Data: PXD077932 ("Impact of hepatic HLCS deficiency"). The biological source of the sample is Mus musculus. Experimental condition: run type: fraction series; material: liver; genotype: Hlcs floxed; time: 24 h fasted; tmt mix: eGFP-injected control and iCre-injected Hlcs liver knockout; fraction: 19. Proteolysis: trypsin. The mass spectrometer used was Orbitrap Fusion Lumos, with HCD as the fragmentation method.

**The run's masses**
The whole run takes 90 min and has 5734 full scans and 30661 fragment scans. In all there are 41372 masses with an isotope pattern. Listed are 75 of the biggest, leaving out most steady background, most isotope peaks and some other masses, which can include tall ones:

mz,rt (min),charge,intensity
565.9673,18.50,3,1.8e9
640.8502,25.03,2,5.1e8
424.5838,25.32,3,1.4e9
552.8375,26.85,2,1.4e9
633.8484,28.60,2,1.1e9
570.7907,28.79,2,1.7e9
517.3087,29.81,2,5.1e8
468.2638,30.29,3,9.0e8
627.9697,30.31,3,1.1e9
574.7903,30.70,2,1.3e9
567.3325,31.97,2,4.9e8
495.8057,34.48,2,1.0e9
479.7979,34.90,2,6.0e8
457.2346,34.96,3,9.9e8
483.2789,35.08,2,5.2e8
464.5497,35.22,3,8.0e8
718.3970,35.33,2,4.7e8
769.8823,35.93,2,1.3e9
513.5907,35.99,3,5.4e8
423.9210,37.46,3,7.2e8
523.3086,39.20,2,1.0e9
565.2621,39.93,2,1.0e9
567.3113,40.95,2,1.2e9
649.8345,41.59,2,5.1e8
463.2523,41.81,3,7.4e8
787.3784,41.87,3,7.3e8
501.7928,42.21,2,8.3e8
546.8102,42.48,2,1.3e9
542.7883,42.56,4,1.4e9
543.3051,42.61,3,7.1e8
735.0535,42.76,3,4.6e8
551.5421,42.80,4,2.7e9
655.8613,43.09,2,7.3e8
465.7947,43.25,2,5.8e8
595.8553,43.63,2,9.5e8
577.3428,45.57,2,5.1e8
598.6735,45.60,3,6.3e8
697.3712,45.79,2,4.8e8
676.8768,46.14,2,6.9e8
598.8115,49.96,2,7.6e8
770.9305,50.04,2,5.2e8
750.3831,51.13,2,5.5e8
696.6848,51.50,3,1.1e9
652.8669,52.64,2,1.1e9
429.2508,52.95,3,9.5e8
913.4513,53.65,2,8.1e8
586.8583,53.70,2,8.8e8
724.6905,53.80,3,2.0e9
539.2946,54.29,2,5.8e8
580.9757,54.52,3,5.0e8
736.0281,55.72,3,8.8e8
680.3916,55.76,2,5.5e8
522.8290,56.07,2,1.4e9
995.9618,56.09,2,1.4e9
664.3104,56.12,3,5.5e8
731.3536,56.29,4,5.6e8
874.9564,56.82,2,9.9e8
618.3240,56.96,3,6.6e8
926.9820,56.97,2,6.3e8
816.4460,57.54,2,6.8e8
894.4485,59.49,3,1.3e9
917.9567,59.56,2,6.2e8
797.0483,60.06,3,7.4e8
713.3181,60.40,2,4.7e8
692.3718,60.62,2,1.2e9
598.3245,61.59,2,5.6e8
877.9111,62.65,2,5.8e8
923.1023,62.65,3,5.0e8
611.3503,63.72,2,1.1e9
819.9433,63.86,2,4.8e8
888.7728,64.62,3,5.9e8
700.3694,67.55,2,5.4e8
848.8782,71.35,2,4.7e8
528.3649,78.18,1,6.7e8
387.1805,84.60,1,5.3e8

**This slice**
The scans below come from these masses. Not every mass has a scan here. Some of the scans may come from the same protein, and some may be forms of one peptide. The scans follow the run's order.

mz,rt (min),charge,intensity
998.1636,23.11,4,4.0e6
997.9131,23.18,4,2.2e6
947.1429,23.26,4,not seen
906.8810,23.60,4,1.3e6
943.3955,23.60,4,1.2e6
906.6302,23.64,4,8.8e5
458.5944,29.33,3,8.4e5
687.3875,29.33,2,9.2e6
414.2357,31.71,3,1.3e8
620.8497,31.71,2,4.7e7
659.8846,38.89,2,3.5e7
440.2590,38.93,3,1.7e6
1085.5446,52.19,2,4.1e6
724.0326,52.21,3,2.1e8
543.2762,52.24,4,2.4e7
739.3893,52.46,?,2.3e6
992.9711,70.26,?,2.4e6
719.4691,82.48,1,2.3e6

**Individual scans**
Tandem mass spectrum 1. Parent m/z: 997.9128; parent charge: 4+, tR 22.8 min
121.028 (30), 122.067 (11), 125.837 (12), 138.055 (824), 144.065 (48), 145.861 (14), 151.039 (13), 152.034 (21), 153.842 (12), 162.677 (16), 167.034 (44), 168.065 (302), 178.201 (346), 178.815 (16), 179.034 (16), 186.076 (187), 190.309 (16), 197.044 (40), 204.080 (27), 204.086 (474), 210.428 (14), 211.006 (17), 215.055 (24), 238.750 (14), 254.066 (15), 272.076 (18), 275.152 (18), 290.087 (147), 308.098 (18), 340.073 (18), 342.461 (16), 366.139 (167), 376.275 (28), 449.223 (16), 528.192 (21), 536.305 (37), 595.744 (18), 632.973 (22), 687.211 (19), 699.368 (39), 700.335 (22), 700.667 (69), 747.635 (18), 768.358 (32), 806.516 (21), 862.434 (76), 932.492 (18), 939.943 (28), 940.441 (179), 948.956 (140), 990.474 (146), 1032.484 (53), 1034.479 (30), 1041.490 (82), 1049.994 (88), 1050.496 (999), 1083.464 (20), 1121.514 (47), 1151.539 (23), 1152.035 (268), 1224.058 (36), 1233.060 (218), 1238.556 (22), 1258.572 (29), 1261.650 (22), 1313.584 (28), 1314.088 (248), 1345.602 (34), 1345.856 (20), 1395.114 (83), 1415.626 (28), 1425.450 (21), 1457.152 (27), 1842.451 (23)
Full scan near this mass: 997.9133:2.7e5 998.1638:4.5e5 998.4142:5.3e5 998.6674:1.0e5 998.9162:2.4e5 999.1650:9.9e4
Peptide: [+229.1629]-AN[+2091.7248]HSHSGDYYC[+57.0215]K[+229.1629], probable
Protein: Low affinity immunoglobulin gamma Fc region receptor II (Fcgr2, P08101) (or a close relative)
Fragment assignments: 138.055 ox HexNAc fragment, 144.065 ox HexNAc fragment, 168.065 ox HexNAc-2H2O, 186.076 ox HexNAc-H2O, 204.086 ox HexNAc, 290.087 ox NeuGc-H2O, 308.098 ox NeuGc, 366.139 ox HexHexNAc, 376.275 y_1, 528.192 ox Hex2HexNAc, 536.305 y_2, 632.973 Y0+++, 699.368 y_3, 700.667 Y1+++, 768.358 Y2+++, 862.434 y_4, 948.956 Y0++, 1034.479 y_6, 1050.496 Y1++, 1121.514 y_7, 1152.035 Y2++, 1233.060 Y3++, 1258.572 y_8, 1314.088 Y4++, 1345.602 y_9, 1395.114 Y5++

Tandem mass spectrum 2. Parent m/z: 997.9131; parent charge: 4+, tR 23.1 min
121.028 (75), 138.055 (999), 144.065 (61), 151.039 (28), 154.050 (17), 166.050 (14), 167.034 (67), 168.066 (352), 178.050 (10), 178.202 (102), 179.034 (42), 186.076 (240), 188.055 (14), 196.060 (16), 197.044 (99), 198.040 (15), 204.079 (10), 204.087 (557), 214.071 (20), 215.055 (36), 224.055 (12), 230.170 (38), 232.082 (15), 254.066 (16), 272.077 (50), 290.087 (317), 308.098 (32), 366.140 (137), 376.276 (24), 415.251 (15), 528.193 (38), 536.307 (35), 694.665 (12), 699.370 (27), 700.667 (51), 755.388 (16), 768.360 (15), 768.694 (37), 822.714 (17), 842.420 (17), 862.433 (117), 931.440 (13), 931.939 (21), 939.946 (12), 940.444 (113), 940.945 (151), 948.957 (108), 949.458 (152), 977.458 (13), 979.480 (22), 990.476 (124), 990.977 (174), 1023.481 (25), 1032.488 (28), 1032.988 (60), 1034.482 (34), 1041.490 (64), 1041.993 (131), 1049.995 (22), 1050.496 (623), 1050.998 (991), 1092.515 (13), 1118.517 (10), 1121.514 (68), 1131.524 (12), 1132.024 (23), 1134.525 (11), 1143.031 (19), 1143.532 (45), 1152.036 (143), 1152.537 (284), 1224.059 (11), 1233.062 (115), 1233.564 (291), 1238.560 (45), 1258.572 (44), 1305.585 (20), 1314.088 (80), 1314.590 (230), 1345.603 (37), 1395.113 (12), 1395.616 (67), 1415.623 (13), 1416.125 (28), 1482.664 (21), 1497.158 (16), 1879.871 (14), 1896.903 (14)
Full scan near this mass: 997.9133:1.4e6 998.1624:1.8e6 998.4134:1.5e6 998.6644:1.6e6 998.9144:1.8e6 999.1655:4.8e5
Peptide: [+229.1629]-AN[+2091.7248]HSHSGDYYC[+57.0215]K[+229.1629], probable
Protein: Low affinity immunoglobulin gamma Fc region receptor II (Fcgr2, P08101) (or a close relative)
Fragment assignments: 138.055 ox HexNAc fragment, 144.065 ox HexNAc fragment, 168.066 ox HexNAc-2H2O, 186.076 ox HexNAc-H2O, 204.087 ox HexNAc, 230.170 intact tag, 290.087 ox NeuGc-H2O, 308.098 ox NeuGc, 366.140 ox HexHexNAc, 376.276 y_1, 415.251 b_2, 528.193 ox Hex2HexNAc, 536.307 y_2, 699.370 y_3, 700.667 Y1+++, 768.360 Y2+++, 768.694 Y2+++ 13C, 862.433 y_4, 948.957 Y0++, 949.458 Y0++ 13C, 977.458 y_5, 1034.482 y_6, 1050.496 Y1++, 1050.998 Y1++ 13C, 1121.514 y_7, 1152.036 Y2++, 1152.537 Y2++ 13C, 1233.062 Y3++, 1233.564 Y3++ 13C, 1258.572 y_8, 1314.088 Y4++, 1314.590 Y4++ 13C, 1345.603 y_9, 1395.113 Y5++, 1482.664 y_10, 1896.903 Y0

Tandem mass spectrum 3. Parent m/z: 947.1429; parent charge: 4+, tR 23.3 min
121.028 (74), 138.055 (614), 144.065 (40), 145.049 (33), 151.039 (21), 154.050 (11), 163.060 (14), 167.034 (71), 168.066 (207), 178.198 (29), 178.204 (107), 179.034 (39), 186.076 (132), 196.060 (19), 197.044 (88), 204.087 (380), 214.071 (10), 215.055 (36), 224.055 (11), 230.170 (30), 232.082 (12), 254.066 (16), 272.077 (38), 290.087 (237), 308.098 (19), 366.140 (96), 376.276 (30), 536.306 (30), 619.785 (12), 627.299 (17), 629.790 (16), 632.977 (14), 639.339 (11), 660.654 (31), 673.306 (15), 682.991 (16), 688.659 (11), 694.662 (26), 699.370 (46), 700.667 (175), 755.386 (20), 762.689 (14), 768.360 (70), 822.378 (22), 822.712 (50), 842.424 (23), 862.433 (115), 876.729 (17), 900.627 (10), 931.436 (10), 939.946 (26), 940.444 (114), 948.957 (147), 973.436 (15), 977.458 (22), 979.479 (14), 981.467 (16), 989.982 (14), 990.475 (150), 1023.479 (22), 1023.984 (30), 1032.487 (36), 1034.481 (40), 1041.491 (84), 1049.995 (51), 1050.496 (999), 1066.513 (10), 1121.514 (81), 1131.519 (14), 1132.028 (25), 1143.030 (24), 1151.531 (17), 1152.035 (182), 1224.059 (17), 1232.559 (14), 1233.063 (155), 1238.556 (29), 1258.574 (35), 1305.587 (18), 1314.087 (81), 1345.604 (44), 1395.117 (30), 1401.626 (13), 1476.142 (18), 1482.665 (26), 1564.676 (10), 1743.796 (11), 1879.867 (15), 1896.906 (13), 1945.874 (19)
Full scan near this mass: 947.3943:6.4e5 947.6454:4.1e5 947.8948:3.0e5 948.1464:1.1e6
Peptide: [+229.1629]-AN[+1888.6454]HSHSGDYYC[+57.0215]K[+229.1629], probable
Protein: Low affinity immunoglobulin gamma Fc region receptor II (Fcgr2, P08101) (or a close relative)
Fragment assignments: 138.055 ox HexNAc fragment, 144.065 ox HexNAc fragment, 168.066 ox HexNAc-2H2O, 186.076 ox HexNAc-H2O, 204.087 ox HexNAc, 230.170 intact tag, 290.087 ox NeuGc-H2O, 308.098 ox NeuGc, 366.140 ox HexHexNAc, 376.276 y_1, 536.306 y_2, 629.790 y_8++, 632.977 Y0+++, 639.339 b_4, 673.306 y_9++, 699.370 y_3, 700.667 Y1+++, 768.360 Y2+++, 822.378 Y3+++, 822.712 Y3+++ 13C, 862.433 y_4, 948.957 Y0++, 977.458 y_5, 1034.481 y_6, 1050.496 Y1++, 1121.514 y_7, 1152.035 Y2++, 1233.063 Y3++, 1258.574 y_8, 1314.087 Y4++, 1345.604 y_9, 1395.117 Y5++, 1482.665 y_10, 1896.906 Y0

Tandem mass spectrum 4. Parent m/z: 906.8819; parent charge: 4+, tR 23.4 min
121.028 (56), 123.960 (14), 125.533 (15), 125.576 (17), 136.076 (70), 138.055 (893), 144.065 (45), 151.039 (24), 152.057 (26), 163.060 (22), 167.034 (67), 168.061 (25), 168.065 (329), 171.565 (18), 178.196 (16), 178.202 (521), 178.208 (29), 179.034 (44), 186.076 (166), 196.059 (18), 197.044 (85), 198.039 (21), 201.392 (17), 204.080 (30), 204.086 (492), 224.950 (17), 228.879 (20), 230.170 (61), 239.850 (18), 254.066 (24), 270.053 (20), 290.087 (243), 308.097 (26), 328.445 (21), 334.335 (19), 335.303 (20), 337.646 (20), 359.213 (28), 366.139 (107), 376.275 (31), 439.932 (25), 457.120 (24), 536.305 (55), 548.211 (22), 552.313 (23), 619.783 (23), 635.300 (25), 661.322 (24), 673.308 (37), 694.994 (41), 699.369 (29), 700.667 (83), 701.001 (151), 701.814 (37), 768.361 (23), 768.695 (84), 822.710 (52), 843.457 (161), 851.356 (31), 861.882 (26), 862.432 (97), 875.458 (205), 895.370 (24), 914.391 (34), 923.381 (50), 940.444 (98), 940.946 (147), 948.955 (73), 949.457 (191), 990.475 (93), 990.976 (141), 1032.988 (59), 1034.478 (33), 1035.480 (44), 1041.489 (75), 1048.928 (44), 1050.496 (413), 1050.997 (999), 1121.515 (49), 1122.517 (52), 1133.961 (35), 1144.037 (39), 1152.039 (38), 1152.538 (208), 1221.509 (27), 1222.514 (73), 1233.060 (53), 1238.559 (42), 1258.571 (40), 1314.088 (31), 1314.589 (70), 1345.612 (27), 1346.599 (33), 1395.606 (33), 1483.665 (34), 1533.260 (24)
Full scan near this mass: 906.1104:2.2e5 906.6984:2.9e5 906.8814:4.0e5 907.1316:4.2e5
Peptide: [+229.1629]-AN[+1726.5926]HSHSGDYYC[+57.0215]K[+229.1629] via the M+1 peak, probable
Protein: Low affinity immunoglobulin gamma Fc region receptor II (Fcgr2, P08101) (or a close relative)
Fragment assignments: 136.076 imm(Y), 138.055 ox HexNAc fragment, 144.065 ox HexNAc fragment, 168.065 ox HexNAc-2H2O, 186.076 ox HexNAc-H2O, 204.086 ox HexNAc, 230.170 intact tag, 290.087 ox NeuGc-H2O, 308.097 ox NeuGc, 366.139 ox HexHexNAc, 376.275 y_1, 536.305 y_2, 552.313 b_3, 673.308 y_9++, 699.369 y_3, 700.667 Y1+++, 701.001 Y1+++ 13C, 768.361 Y2+++, 768.695 Y2+++ 13C, 862.432 y_4, 948.955 Y0++, 949.457 Y0++ 13C, 1034.478 y_6, 1035.480 b_8, 1050.496 Y1++, 1050.997 Y1++ 13C, 1121.515 y_7, 1122.517 y_7 13C, 1152.039 Y2++, 1152.538 Y2++ 13C, 1233.060 Y3++, 1258.571 y_8, 1314.088 Y4++, 1314.589 Y4++ 13C, 1345.612 y_9

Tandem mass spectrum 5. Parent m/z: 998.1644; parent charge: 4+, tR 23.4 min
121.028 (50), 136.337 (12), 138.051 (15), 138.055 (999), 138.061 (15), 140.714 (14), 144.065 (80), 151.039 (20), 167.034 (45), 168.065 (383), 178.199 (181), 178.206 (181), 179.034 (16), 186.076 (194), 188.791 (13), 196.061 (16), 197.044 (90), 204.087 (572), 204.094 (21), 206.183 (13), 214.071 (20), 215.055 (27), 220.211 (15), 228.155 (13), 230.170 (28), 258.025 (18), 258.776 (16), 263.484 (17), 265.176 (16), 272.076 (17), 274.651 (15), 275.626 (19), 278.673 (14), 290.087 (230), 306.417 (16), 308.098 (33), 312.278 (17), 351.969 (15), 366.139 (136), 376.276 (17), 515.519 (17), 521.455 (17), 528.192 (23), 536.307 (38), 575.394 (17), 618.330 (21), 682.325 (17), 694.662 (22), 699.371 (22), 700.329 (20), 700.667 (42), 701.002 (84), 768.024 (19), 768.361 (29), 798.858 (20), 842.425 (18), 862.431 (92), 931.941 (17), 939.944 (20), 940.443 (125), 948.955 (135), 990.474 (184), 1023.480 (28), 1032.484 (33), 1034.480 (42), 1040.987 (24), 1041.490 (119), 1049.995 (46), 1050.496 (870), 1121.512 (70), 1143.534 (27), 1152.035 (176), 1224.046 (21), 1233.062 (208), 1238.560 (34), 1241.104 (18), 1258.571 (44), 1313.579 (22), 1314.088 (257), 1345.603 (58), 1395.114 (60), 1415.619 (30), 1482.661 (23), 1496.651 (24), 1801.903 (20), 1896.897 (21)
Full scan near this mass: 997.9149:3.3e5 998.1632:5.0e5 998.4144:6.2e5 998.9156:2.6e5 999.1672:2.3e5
Peptide: [+229.1629]-AN[+2091.7248]HSHSGDYYC[+57.0215]K[+229.1629] via the M+1 peak, probable
Protein: Low affinity immunoglobulin gamma Fc region receptor II (Fcgr2, P08101) (or a close relative)
Fragment assignments: 138.055 ox HexNAc fragment, 144.065 ox HexNAc fragment, 168.065 ox HexNAc-2H2O, 186.076 ox HexNAc-H2O, 204.087 ox HexNAc, 230.170 intact tag, 290.087 ox NeuGc-H2O, 308.098 ox NeuGc, 366.139 ox HexHexNAc, 376.276 y_1, 528.192 ox Hex2HexNAc, 536.307 y_2, 699.371 y_3, 700.667 Y1+++, 701.002 Y1+++ 13C, 768.361 Y2+++, 798.858 y_11++, 862.431 y_4, 948.955 Y0++, 1034.480 y_6, 1050.496 Y1++, 1121.512 y_7, 1152.035 Y2++, 1233.062 Y3++, 1258.571 y_8, 1314.088 Y4++, 1345.603 y_9, 1395.114 Y5++, 1482.661 y_10, 1896.897 Y0

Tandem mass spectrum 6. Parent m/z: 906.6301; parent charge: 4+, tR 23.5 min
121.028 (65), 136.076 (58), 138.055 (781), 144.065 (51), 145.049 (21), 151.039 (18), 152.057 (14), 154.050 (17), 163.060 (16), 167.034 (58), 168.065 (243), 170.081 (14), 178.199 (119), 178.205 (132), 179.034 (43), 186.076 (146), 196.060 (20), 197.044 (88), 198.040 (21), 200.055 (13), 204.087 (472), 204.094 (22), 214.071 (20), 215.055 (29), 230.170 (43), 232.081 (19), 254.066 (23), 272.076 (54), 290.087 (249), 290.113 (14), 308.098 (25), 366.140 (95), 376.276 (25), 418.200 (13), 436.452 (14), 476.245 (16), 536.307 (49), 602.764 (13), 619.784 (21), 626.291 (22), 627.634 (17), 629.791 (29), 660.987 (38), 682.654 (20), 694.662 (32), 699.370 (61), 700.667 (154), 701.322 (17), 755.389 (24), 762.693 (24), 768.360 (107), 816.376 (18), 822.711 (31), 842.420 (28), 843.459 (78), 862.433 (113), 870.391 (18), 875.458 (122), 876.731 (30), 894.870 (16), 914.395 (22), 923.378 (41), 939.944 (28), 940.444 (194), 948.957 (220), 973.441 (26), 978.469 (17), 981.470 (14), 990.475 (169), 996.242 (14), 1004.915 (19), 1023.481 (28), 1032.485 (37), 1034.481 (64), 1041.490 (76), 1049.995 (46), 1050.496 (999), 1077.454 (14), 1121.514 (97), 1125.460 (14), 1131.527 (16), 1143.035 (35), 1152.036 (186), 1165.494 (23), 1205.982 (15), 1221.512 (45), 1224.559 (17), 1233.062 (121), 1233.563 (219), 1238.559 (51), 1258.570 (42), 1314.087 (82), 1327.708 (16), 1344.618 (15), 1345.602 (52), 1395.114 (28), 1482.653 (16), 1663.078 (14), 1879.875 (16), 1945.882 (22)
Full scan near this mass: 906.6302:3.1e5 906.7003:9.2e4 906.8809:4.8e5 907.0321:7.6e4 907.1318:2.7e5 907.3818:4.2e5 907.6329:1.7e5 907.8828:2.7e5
Peptide: [+229.1629]-AN[+1726.5926]HSHSGDYYC[+57.0215]K[+229.1629], probable
Protein: Low affinity immunoglobulin gamma Fc region receptor II (Fcgr2, P08101) (or a close relative)
Fragment assignments: 136.076 imm(Y), 138.055 ox HexNAc fragment, 144.065 ox HexNAc fragment, 168.065 ox HexNAc-2H2O, 186.076 ox HexNAc-H2O, 204.087 ox HexNAc, 230.170 intact tag, 290.087 ox NeuGc-H2O, 308.098 ox NeuGc, 366.140 ox HexHexNAc, 376.276 y_1, 536.307 y_2, 629.791 y_8++, 699.370 y_3, 700.667 Y1+++, 768.360 Y2+++, 862.433 y_4, 948.957 Y0++, 1034.481 y_6, 1050.496 Y1++, 1121.514 y_7, 1152.036 Y2++, 1233.062 Y3++, 1233.563 Y3++ 13C, 1258.570 y_8, 1314.087 Y4++, 1345.602 y_9, 1395.114 Y5++, 1482.653 y_10

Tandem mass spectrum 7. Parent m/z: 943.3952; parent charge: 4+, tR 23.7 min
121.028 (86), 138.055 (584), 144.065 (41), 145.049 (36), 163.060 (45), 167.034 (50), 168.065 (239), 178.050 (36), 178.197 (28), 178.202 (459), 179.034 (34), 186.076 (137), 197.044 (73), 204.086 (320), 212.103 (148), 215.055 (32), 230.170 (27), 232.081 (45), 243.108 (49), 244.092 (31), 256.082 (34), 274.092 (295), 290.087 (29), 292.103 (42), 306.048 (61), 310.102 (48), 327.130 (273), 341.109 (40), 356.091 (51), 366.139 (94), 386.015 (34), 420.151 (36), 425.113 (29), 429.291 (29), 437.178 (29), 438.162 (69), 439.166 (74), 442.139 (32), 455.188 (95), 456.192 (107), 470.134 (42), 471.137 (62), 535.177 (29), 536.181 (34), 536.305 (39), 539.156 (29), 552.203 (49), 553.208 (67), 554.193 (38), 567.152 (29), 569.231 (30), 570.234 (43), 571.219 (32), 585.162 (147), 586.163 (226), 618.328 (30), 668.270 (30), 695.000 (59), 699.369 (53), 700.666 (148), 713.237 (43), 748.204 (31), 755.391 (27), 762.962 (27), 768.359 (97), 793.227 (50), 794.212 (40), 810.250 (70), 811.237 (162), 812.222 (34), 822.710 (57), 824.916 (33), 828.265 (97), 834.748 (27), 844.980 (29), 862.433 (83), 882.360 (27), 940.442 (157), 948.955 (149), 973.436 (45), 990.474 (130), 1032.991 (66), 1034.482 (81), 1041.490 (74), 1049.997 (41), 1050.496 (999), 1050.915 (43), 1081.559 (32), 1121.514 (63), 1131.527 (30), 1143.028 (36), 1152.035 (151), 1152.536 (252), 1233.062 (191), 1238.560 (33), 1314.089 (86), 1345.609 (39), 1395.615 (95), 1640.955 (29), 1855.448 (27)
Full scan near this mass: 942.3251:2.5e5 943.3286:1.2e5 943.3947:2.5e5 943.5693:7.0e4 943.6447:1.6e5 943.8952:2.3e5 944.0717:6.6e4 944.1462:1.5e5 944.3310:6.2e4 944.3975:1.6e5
Peptide: [+229.1629]-AN[+1872.6505]HSHSGDYYC[+57.0215]K[+229.1629] via the M+1 peak, probable
Protein: Low affinity immunoglobulin gamma Fc region receptor II (Fcgr2, P08101) (or a close relative)
Fragment assignments: 138.055 ox HexNAc fragment, 144.065 ox HexNAc fragment, 168.065 ox HexNAc-2H2O, 186.076 ox HexNAc-H2O, 204.086 ox HexNAc, 230.170 intact tag, 274.092 ox NeuAc-H2O, 292.103 ox NeuAc, 366.139 ox HexHexNAc, 536.305 y_2, 699.369 y_3, 700.666 Y1+++, 768.359 Y2+++, 862.433 y_4, 948.955 Y0++, 1034.482 y_6, 1050.496 Y1++, 1121.514 y_7, 1152.035 Y2++, 1152.536 Y2++ 13C, 1233.062 Y3++, 1314.089 Y4++, 1345.609 y_9

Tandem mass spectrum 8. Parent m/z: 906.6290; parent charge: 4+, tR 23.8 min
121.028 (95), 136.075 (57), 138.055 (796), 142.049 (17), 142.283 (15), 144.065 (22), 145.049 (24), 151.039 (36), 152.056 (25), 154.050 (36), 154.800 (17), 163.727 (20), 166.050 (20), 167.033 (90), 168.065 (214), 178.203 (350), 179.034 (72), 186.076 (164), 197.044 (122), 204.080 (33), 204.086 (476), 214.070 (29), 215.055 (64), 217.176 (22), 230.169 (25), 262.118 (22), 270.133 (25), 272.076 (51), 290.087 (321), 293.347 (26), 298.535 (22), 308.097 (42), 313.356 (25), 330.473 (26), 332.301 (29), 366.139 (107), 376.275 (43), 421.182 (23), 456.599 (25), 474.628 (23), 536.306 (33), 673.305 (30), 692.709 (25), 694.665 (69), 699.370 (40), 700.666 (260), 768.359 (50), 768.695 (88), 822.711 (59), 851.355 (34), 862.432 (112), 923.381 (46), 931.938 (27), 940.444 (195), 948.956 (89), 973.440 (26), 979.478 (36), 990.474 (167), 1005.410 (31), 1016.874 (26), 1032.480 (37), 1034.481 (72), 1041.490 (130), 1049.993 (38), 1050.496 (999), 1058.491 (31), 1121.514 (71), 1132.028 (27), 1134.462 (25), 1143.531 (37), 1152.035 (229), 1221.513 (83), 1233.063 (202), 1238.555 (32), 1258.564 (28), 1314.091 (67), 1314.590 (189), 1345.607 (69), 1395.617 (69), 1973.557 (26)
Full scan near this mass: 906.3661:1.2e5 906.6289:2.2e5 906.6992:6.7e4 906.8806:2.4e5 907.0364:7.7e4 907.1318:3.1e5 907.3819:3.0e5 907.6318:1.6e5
Peptide: [+229.1629]-AN[+1726.5926]HSHSGDYYC[+57.0215]K[+229.1629], probable
Protein: Low affinity immunoglobulin gamma Fc region receptor II (Fcgr2, P08101) (or a close relative)
Fragment assignments: 136.075 imm(Y), 138.055 ox HexNAc fragment, 144.065 ox HexNAc fragment, 168.065 ox HexNAc-2H2O, 186.076 ox HexNAc-H2O, 204.086 ox HexNAc, 230.169 intact tag, 290.087 ox NeuGc-H2O, 308.097 ox NeuGc, 366.139 ox HexHexNAc, 376.275 y_1, 536.306 y_2, 673.305 y_9++, 699.370 y_3, 700.666 Y1+++, 768.359 Y2+++, 768.695 Y2+++ 13C, 862.432 y_4, 948.956 Y0++, 1034.481 y_6, 1050.496 Y1++, 1121.514 y_7, 1152.035 Y2++, 1233.063 Y3++, 1258.564 y_8, 1314.091 Y4++, 1314.590 Y4++ 13C, 1345.607 y_9

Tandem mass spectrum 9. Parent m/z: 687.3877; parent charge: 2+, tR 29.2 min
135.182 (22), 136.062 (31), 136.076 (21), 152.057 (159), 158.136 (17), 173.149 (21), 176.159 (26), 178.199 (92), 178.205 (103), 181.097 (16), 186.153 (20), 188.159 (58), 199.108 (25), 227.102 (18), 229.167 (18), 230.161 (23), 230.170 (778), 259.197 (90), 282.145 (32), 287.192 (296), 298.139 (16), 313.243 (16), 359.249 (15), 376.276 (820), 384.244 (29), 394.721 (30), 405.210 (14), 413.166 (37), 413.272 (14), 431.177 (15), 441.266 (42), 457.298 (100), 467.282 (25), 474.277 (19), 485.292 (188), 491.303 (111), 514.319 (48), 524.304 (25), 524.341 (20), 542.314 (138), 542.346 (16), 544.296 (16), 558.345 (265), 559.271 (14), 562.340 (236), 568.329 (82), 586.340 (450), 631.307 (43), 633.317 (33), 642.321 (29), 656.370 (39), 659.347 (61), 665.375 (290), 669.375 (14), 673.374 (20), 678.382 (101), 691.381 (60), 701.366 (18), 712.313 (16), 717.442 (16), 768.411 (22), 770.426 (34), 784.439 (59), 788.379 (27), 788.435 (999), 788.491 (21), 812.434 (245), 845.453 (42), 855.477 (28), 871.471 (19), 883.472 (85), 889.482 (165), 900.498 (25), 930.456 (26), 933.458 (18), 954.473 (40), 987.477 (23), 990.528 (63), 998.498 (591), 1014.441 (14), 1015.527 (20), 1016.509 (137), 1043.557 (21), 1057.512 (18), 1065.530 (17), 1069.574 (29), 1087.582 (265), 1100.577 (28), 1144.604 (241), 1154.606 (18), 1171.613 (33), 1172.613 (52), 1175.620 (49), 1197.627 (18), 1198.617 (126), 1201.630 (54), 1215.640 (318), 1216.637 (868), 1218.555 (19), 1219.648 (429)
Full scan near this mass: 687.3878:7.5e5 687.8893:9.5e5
Peptide: [+229.1629]-GPTTPEADK[+229.1629], secure
Protein: Glutamate dehydrogenase 1, mitochondrial (Glud1, P26443)
Fragment assignments: 181.097 int PT-H2O, 199.108 int PT, 227.102 int PE, 230.170 intact tag, 259.197 a_1, 287.192 b_1, 298.139 int PEA, 359.249 y_1-NH3, 376.276 y_1, 384.244 b_2, 394.721 y_5++, 413.166 int PEAD, 457.298 a_3, 467.282 b_3-H2O, 474.277 y_2-NH3, 485.292 b_3, 491.303 y_2, 544.296 y_8++, 558.345 a_4, 562.340 y_3, 568.329 b_4-H2O, 586.340 b_4, 673.374 y_4-H2O, 678.382 prec-H2O++, 691.381 y_4, 770.426 y_5-H2O, 784.439 a_6, 788.435 y_5, 812.434 b_6, 855.477 a_7, 871.471 y_6-H2O, 883.472 b_7, 889.482 y_6, 990.528 y_7, 998.498 b_8, 1069.574 y_8-H2O, 1087.582 y_8

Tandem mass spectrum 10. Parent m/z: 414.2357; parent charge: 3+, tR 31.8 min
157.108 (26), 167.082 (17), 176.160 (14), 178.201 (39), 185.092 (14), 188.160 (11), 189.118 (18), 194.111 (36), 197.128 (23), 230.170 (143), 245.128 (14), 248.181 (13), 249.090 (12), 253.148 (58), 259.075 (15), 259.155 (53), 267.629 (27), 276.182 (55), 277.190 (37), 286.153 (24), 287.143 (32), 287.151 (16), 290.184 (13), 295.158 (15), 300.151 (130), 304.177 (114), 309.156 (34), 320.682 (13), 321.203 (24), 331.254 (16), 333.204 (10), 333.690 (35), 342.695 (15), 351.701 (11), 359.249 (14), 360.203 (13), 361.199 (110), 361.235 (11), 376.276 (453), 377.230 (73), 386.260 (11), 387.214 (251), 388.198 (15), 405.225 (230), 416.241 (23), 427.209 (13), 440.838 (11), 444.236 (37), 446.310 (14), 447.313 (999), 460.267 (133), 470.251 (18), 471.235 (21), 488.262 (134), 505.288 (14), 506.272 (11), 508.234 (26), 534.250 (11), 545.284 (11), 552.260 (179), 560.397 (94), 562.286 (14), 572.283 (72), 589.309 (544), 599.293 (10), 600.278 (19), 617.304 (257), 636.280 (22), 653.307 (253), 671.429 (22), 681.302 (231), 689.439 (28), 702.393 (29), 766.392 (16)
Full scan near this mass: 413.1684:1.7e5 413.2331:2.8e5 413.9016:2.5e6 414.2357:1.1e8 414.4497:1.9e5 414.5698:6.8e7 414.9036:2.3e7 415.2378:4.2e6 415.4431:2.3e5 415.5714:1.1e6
Peptide: RFTM[+15.9949]ELAK[+229.1629], secure
Protein: Glutamate dehydrogenase 1, mitochondrial (Glud1, P26443)
Fragment assignments: 194.111 b_3-H2O++, 230.170 intact tag, 249.090 int TM[+15.9949], 267.629 b_4-H2O++, 276.182 a_2, 287.151 b_2-NH3, 304.177 b_2, 359.249 y_1-NH3, 376.276 y_1, 377.230 a_3, 387.214 b_3-H2O, 388.198 b_3-NH3, 405.225 b_3, 447.313 y_2, 488.262 b_4-CH4SO, 534.250 b_4-H2O, 552.260 b_4, 560.397 y_3, 617.304 b_5-CH4SO, 653.307 a_5, 671.429 y_4-H2O, 681.302 b_5, 689.439 y_4

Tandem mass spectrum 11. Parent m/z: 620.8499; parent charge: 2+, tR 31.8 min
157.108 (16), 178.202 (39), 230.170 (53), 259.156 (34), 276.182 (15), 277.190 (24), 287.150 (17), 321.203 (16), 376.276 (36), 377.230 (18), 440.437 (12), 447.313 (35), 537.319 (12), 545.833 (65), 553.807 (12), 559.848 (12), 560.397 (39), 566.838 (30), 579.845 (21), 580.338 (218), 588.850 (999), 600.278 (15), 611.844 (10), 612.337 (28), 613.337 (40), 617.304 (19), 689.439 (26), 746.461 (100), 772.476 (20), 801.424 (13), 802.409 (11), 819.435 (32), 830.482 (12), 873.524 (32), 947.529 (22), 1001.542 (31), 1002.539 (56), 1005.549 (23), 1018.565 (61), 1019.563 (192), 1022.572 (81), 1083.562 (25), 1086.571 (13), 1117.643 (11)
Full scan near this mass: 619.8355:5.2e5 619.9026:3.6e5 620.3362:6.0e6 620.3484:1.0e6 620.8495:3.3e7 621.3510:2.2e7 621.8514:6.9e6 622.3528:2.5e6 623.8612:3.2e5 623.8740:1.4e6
The same neutral mass as scan 10, in a different charge state and at about the same time. Shared peaks include scan 10's y_1, y_2, y_3 and y_4.
Peptide: RFTM[+15.9949]ELAK[+229.1629], favoured
Protein: Glutamate dehydrogenase 1, mitochondrial (Glud1, P26443), if the peptide is right
Fragment assignments: 230.170 intact tag, 276.182 a_2, 287.150 b_2-NH3, 376.276 y_1, 377.230 a_3, 447.313 y_2, 560.397 y_3, 588.850 prec-CH4SO++, 611.844 prec-H2O++, 612.337 prec-NH3++, 617.304 b_5-CH4SO, 689.439 y_4, 772.476 y_5-CH4SO, 801.424 b_7-CH4SO, 819.435 y_5-NH3, 873.524 y_6-CH4SO

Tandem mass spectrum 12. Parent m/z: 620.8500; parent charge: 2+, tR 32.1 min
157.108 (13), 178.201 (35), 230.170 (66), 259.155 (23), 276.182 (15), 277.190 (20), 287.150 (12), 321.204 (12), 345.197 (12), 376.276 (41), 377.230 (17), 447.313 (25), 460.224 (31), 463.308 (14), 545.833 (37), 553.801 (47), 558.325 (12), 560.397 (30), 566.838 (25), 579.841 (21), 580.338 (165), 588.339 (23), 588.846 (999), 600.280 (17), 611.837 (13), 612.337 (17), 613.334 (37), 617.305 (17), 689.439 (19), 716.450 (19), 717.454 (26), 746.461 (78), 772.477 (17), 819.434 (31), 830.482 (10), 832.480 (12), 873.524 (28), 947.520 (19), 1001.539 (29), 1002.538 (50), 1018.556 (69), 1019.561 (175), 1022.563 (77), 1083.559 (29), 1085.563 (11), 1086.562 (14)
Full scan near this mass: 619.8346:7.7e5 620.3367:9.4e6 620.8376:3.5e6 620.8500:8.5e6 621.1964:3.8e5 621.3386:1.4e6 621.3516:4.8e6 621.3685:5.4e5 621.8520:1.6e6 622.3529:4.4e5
Same neutral mass as scan 10, at another charge and at about the same time. The peaks in common include that scan's y_1, y_2, y_3 and y_4.
Peptide: RFTM[+15.9949]ELAK[+229.1629], favoured
Protein: Glutamate dehydrogenase 1, mitochondrial (Glud1, P26443), if the peptide is right
Fragment assignments: 230.170 intact tag, 276.182 a_2, 287.150 b_2-NH3, 376.276 y_1, 377.230 a_3, 447.313 y_2, 560.397 y_3, 588.846 prec-CH4SO++, 611.837 prec-H2O++, 612.337 prec-NH3++, 617.305 b_5-CH4SO, 689.439 y_4, 772.477 y_5-CH4SO, 819.434 y_5-NH3, 873.524 y_6-CH4SO

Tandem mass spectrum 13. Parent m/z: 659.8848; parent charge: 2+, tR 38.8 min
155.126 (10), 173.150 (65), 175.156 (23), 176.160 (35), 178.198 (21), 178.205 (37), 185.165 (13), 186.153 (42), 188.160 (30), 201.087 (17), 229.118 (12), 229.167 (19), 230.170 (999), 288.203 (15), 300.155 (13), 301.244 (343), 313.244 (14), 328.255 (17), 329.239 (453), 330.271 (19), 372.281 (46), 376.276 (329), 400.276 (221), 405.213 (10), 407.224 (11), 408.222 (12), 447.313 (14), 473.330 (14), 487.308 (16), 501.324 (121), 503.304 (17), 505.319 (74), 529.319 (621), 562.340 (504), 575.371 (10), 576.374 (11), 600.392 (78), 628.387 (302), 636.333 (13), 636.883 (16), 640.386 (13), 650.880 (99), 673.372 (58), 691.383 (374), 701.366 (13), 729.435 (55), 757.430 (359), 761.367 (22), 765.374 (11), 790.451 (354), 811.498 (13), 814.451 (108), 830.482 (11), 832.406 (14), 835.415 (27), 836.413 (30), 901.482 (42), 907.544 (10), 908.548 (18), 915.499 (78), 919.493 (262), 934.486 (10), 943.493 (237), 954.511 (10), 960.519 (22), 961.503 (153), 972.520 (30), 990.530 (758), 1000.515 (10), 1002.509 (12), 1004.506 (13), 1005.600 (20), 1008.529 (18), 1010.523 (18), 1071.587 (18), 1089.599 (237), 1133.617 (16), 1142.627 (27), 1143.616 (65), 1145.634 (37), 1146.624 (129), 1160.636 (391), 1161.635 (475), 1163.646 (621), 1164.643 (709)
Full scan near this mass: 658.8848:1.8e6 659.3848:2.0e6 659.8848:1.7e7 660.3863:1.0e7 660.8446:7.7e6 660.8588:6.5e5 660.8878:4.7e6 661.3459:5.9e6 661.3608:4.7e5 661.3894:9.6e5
Peptide: [+229.1629]-VAEVEGEK[+229.1629], secure
Protein: Mitochondrial proton/calcium exchanger protein (Letm1, Q9Z2I0)
Fragment assignments: 201.087 int AE, 229.118 int EV, 230.170 intact tag, 300.155 int AEV, 301.244 a_1, 329.239 b_1, 372.281 a_2, 376.276 y_1, 400.276 b_2, 487.308 y_2-H2O, 501.324 a_3, 505.319 y_2, 529.319 b_3, 562.340 y_3, 600.392 a_4, 628.387 b_4, 650.880 prec-H2O++, 673.372 y_4-H2O, 691.383 y_4, 729.435 a_5, 757.430 b_5, 790.451 y_5, 814.451 b_6, 901.482 y_6-H2O, 915.499 a_7, 919.493 y_6, 943.493 b_7, 972.520 y_7-H2O, 990.530 y_7

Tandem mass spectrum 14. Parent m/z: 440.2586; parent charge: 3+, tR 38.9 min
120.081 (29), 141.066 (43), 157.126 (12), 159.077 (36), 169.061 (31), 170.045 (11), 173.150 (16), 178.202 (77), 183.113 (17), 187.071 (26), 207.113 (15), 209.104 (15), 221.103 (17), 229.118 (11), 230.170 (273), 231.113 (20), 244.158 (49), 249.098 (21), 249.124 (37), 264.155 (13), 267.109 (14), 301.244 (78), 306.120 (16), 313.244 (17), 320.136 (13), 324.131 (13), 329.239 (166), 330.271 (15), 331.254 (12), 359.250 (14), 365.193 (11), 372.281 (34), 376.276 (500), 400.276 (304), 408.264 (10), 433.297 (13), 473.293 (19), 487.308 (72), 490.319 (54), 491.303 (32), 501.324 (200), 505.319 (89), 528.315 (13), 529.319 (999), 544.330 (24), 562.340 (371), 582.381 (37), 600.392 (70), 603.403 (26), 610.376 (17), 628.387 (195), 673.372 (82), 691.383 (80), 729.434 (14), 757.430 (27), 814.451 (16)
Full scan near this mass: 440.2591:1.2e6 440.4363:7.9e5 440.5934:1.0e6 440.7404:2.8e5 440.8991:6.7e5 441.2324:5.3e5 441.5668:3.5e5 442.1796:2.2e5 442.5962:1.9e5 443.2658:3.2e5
The same neutral mass as scan 13, in a different charge state and at about the same time. Shared peaks include that scan's b_3, b_4, b_5, b_6, y_1, y_2, y_3 and y_4.
Peptide: [+229.1629]-VAEVEGEK[+229.1629], secure
Protein: Mitochondrial proton/calcium exchanger protein (Letm1, Q9Z2I0)
Fragment assignments: 159.077 int EG-CO, 169.061 int EG-H2O, 187.071 int EG, 229.118 int EV, 230.170 intact tag, 244.158 y_2-H2O++, 264.155 y_5+++, 301.244 a_1, 329.239 b_1, 359.250 y_1-NH3, 372.281 a_2, 376.276 y_1, 400.276 b_2, 487.308 y_2-H2O, 501.324 a_3, 505.319 y_2, 529.319 b_3, 544.330 y_3-H2O, 562.340 y_3, 600.392 a_4, 610.376 b_4-H2O, 628.387 b_4, 673.372 y_4-H2O, 691.383 y_4, 729.434 a_5, 757.430 b_5, 814.451 b_6

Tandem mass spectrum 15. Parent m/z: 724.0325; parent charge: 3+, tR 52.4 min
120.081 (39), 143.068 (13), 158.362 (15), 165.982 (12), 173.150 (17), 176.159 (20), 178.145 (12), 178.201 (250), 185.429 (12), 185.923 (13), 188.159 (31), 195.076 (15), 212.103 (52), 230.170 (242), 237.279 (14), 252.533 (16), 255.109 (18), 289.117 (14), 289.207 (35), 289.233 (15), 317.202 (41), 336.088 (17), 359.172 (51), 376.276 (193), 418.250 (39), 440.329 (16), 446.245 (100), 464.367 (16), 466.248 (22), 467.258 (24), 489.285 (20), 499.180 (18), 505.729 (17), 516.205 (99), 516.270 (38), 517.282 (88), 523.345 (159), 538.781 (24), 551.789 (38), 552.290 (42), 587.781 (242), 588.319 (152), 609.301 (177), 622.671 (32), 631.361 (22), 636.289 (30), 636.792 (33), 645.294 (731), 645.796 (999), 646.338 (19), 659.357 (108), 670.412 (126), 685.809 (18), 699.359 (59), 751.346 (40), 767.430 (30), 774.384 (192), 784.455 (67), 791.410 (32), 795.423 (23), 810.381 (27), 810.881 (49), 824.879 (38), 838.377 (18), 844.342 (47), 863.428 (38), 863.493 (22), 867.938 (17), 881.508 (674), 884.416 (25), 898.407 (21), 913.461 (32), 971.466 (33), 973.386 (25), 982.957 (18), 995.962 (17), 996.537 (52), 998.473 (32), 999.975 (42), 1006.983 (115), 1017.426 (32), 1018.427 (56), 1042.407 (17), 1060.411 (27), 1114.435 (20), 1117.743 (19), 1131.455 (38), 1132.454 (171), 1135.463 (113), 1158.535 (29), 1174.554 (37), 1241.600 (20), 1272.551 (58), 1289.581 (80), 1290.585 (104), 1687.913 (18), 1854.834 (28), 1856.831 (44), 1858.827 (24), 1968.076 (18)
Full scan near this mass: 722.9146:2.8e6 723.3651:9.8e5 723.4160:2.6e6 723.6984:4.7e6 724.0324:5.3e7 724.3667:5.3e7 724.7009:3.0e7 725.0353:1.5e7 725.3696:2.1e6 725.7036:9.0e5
Peptide: [+229.1629]-SEAAADREDDPNFFK[+229.1629], secure
Protein: Glutamate dehydrogenase 1, mitochondrial (Glud1, P26443)
Fragment assignments: 120.081 imm(F), 212.103 int PN, 230.170 intact tag, 289.207 a_1, 317.202 b_1, 359.172 int PNF, 376.276 y_1, 418.250 a_2, 446.245 b_2, 489.285 a_3, 516.205 int DRED, 517.282 b_3, 523.345 y_2, 587.781 b_9++, 588.319 b_4, 631.361 a_5, 636.289 b_10-H2O++, 636.792 b_10-H2O++ 13C, 645.294 b_10++, 645.796 b_10++ 13C, 659.357 b_5, 670.412 y_3, 767.430 y_4-NH3, 774.384 b_6, 784.455 y_4, 881.508 y_5, 913.461 b_7-NH3, 996.537 y_6, 1174.554 b_9, 1272.551 b_10-NH3, 1289.581 b_10, 1290.585 b_10 13C

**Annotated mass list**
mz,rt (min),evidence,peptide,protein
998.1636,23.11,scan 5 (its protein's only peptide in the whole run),[+229.1629]-AN[+2091.7248]HSHSGDYYC[+57.0215]K[+229.1629] via the M+1 peak,Fcgr2 (or a close relative) (rests on one peptide)
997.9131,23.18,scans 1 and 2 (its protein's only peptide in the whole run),[+229.1629]-AN[+2091.7248]HSHSGDYYC[+57.0215]K[+229.1629],Fcgr2 (or a close relative) (rests on one peptide)
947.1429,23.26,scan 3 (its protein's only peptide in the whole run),[+229.1629]-AN[+1888.6454]HSHSGDYYC[+57.0215]K[+229.1629],Fcgr2 (or a close relative) (rests on one peptide)
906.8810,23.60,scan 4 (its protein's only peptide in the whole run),[+229.1629]-AN[+1726.5926]HSHSGDYYC[+57.0215]K[+229.1629] via the M+1 peak,Fcgr2 (or a close relative) (rests on one peptide)
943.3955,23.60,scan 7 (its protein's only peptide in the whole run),[+229.1629]-AN[+1872.6505]HSHSGDYYC[+57.0215]K[+229.1629] via the M+1 peak,Fcgr2 (or a close relative) (rests on one peptide)
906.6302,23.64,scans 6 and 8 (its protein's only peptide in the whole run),[+229.1629]-AN[+1726.5926]HSHSGDYYC[+57.0215]K[+229.1629],Fcgr2 (or a close relative) (rests on one peptide)
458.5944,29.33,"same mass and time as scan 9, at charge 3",[+229.1629]-GPTTPEADK[+229.1629],Glud1
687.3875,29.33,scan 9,[+229.1629]-GPTTPEADK[+229.1629],Glud1
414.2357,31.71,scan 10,RFTM[+15.9949]ELAK[+229.1629],Glud1
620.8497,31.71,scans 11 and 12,RFTM[+15.9949]ELAK[+229.1629] (uncertain),"Glud1, if the peptide is right"
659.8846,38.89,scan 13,[+229.1629]-VAEVEGEK[+229.1629],Letm1
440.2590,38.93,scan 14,[+229.1629]-VAEVEGEK[+229.1629],Letm1
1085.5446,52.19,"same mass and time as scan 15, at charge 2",[+229.1629]-SEAAADREDDPNFFK[+229.1629],Glud1
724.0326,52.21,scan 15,[+229.1629]-SEAAADREDDPNFFK[+229.1629],Glud1
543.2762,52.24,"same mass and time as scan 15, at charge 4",[+229.1629]-SEAAADREDDPNFFK[+229.1629],Glud1
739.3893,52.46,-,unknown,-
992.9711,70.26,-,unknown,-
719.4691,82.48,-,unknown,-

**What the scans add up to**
- Scans 9, 10 and 15: 3 peptides of Glutamate dehydrogenase 1, mitochondrial (Glud1, P26443). These scans cover residues 54-68, 204-211 and 407-415 of its 558 residues. Scans 11 and 12 may belong here too.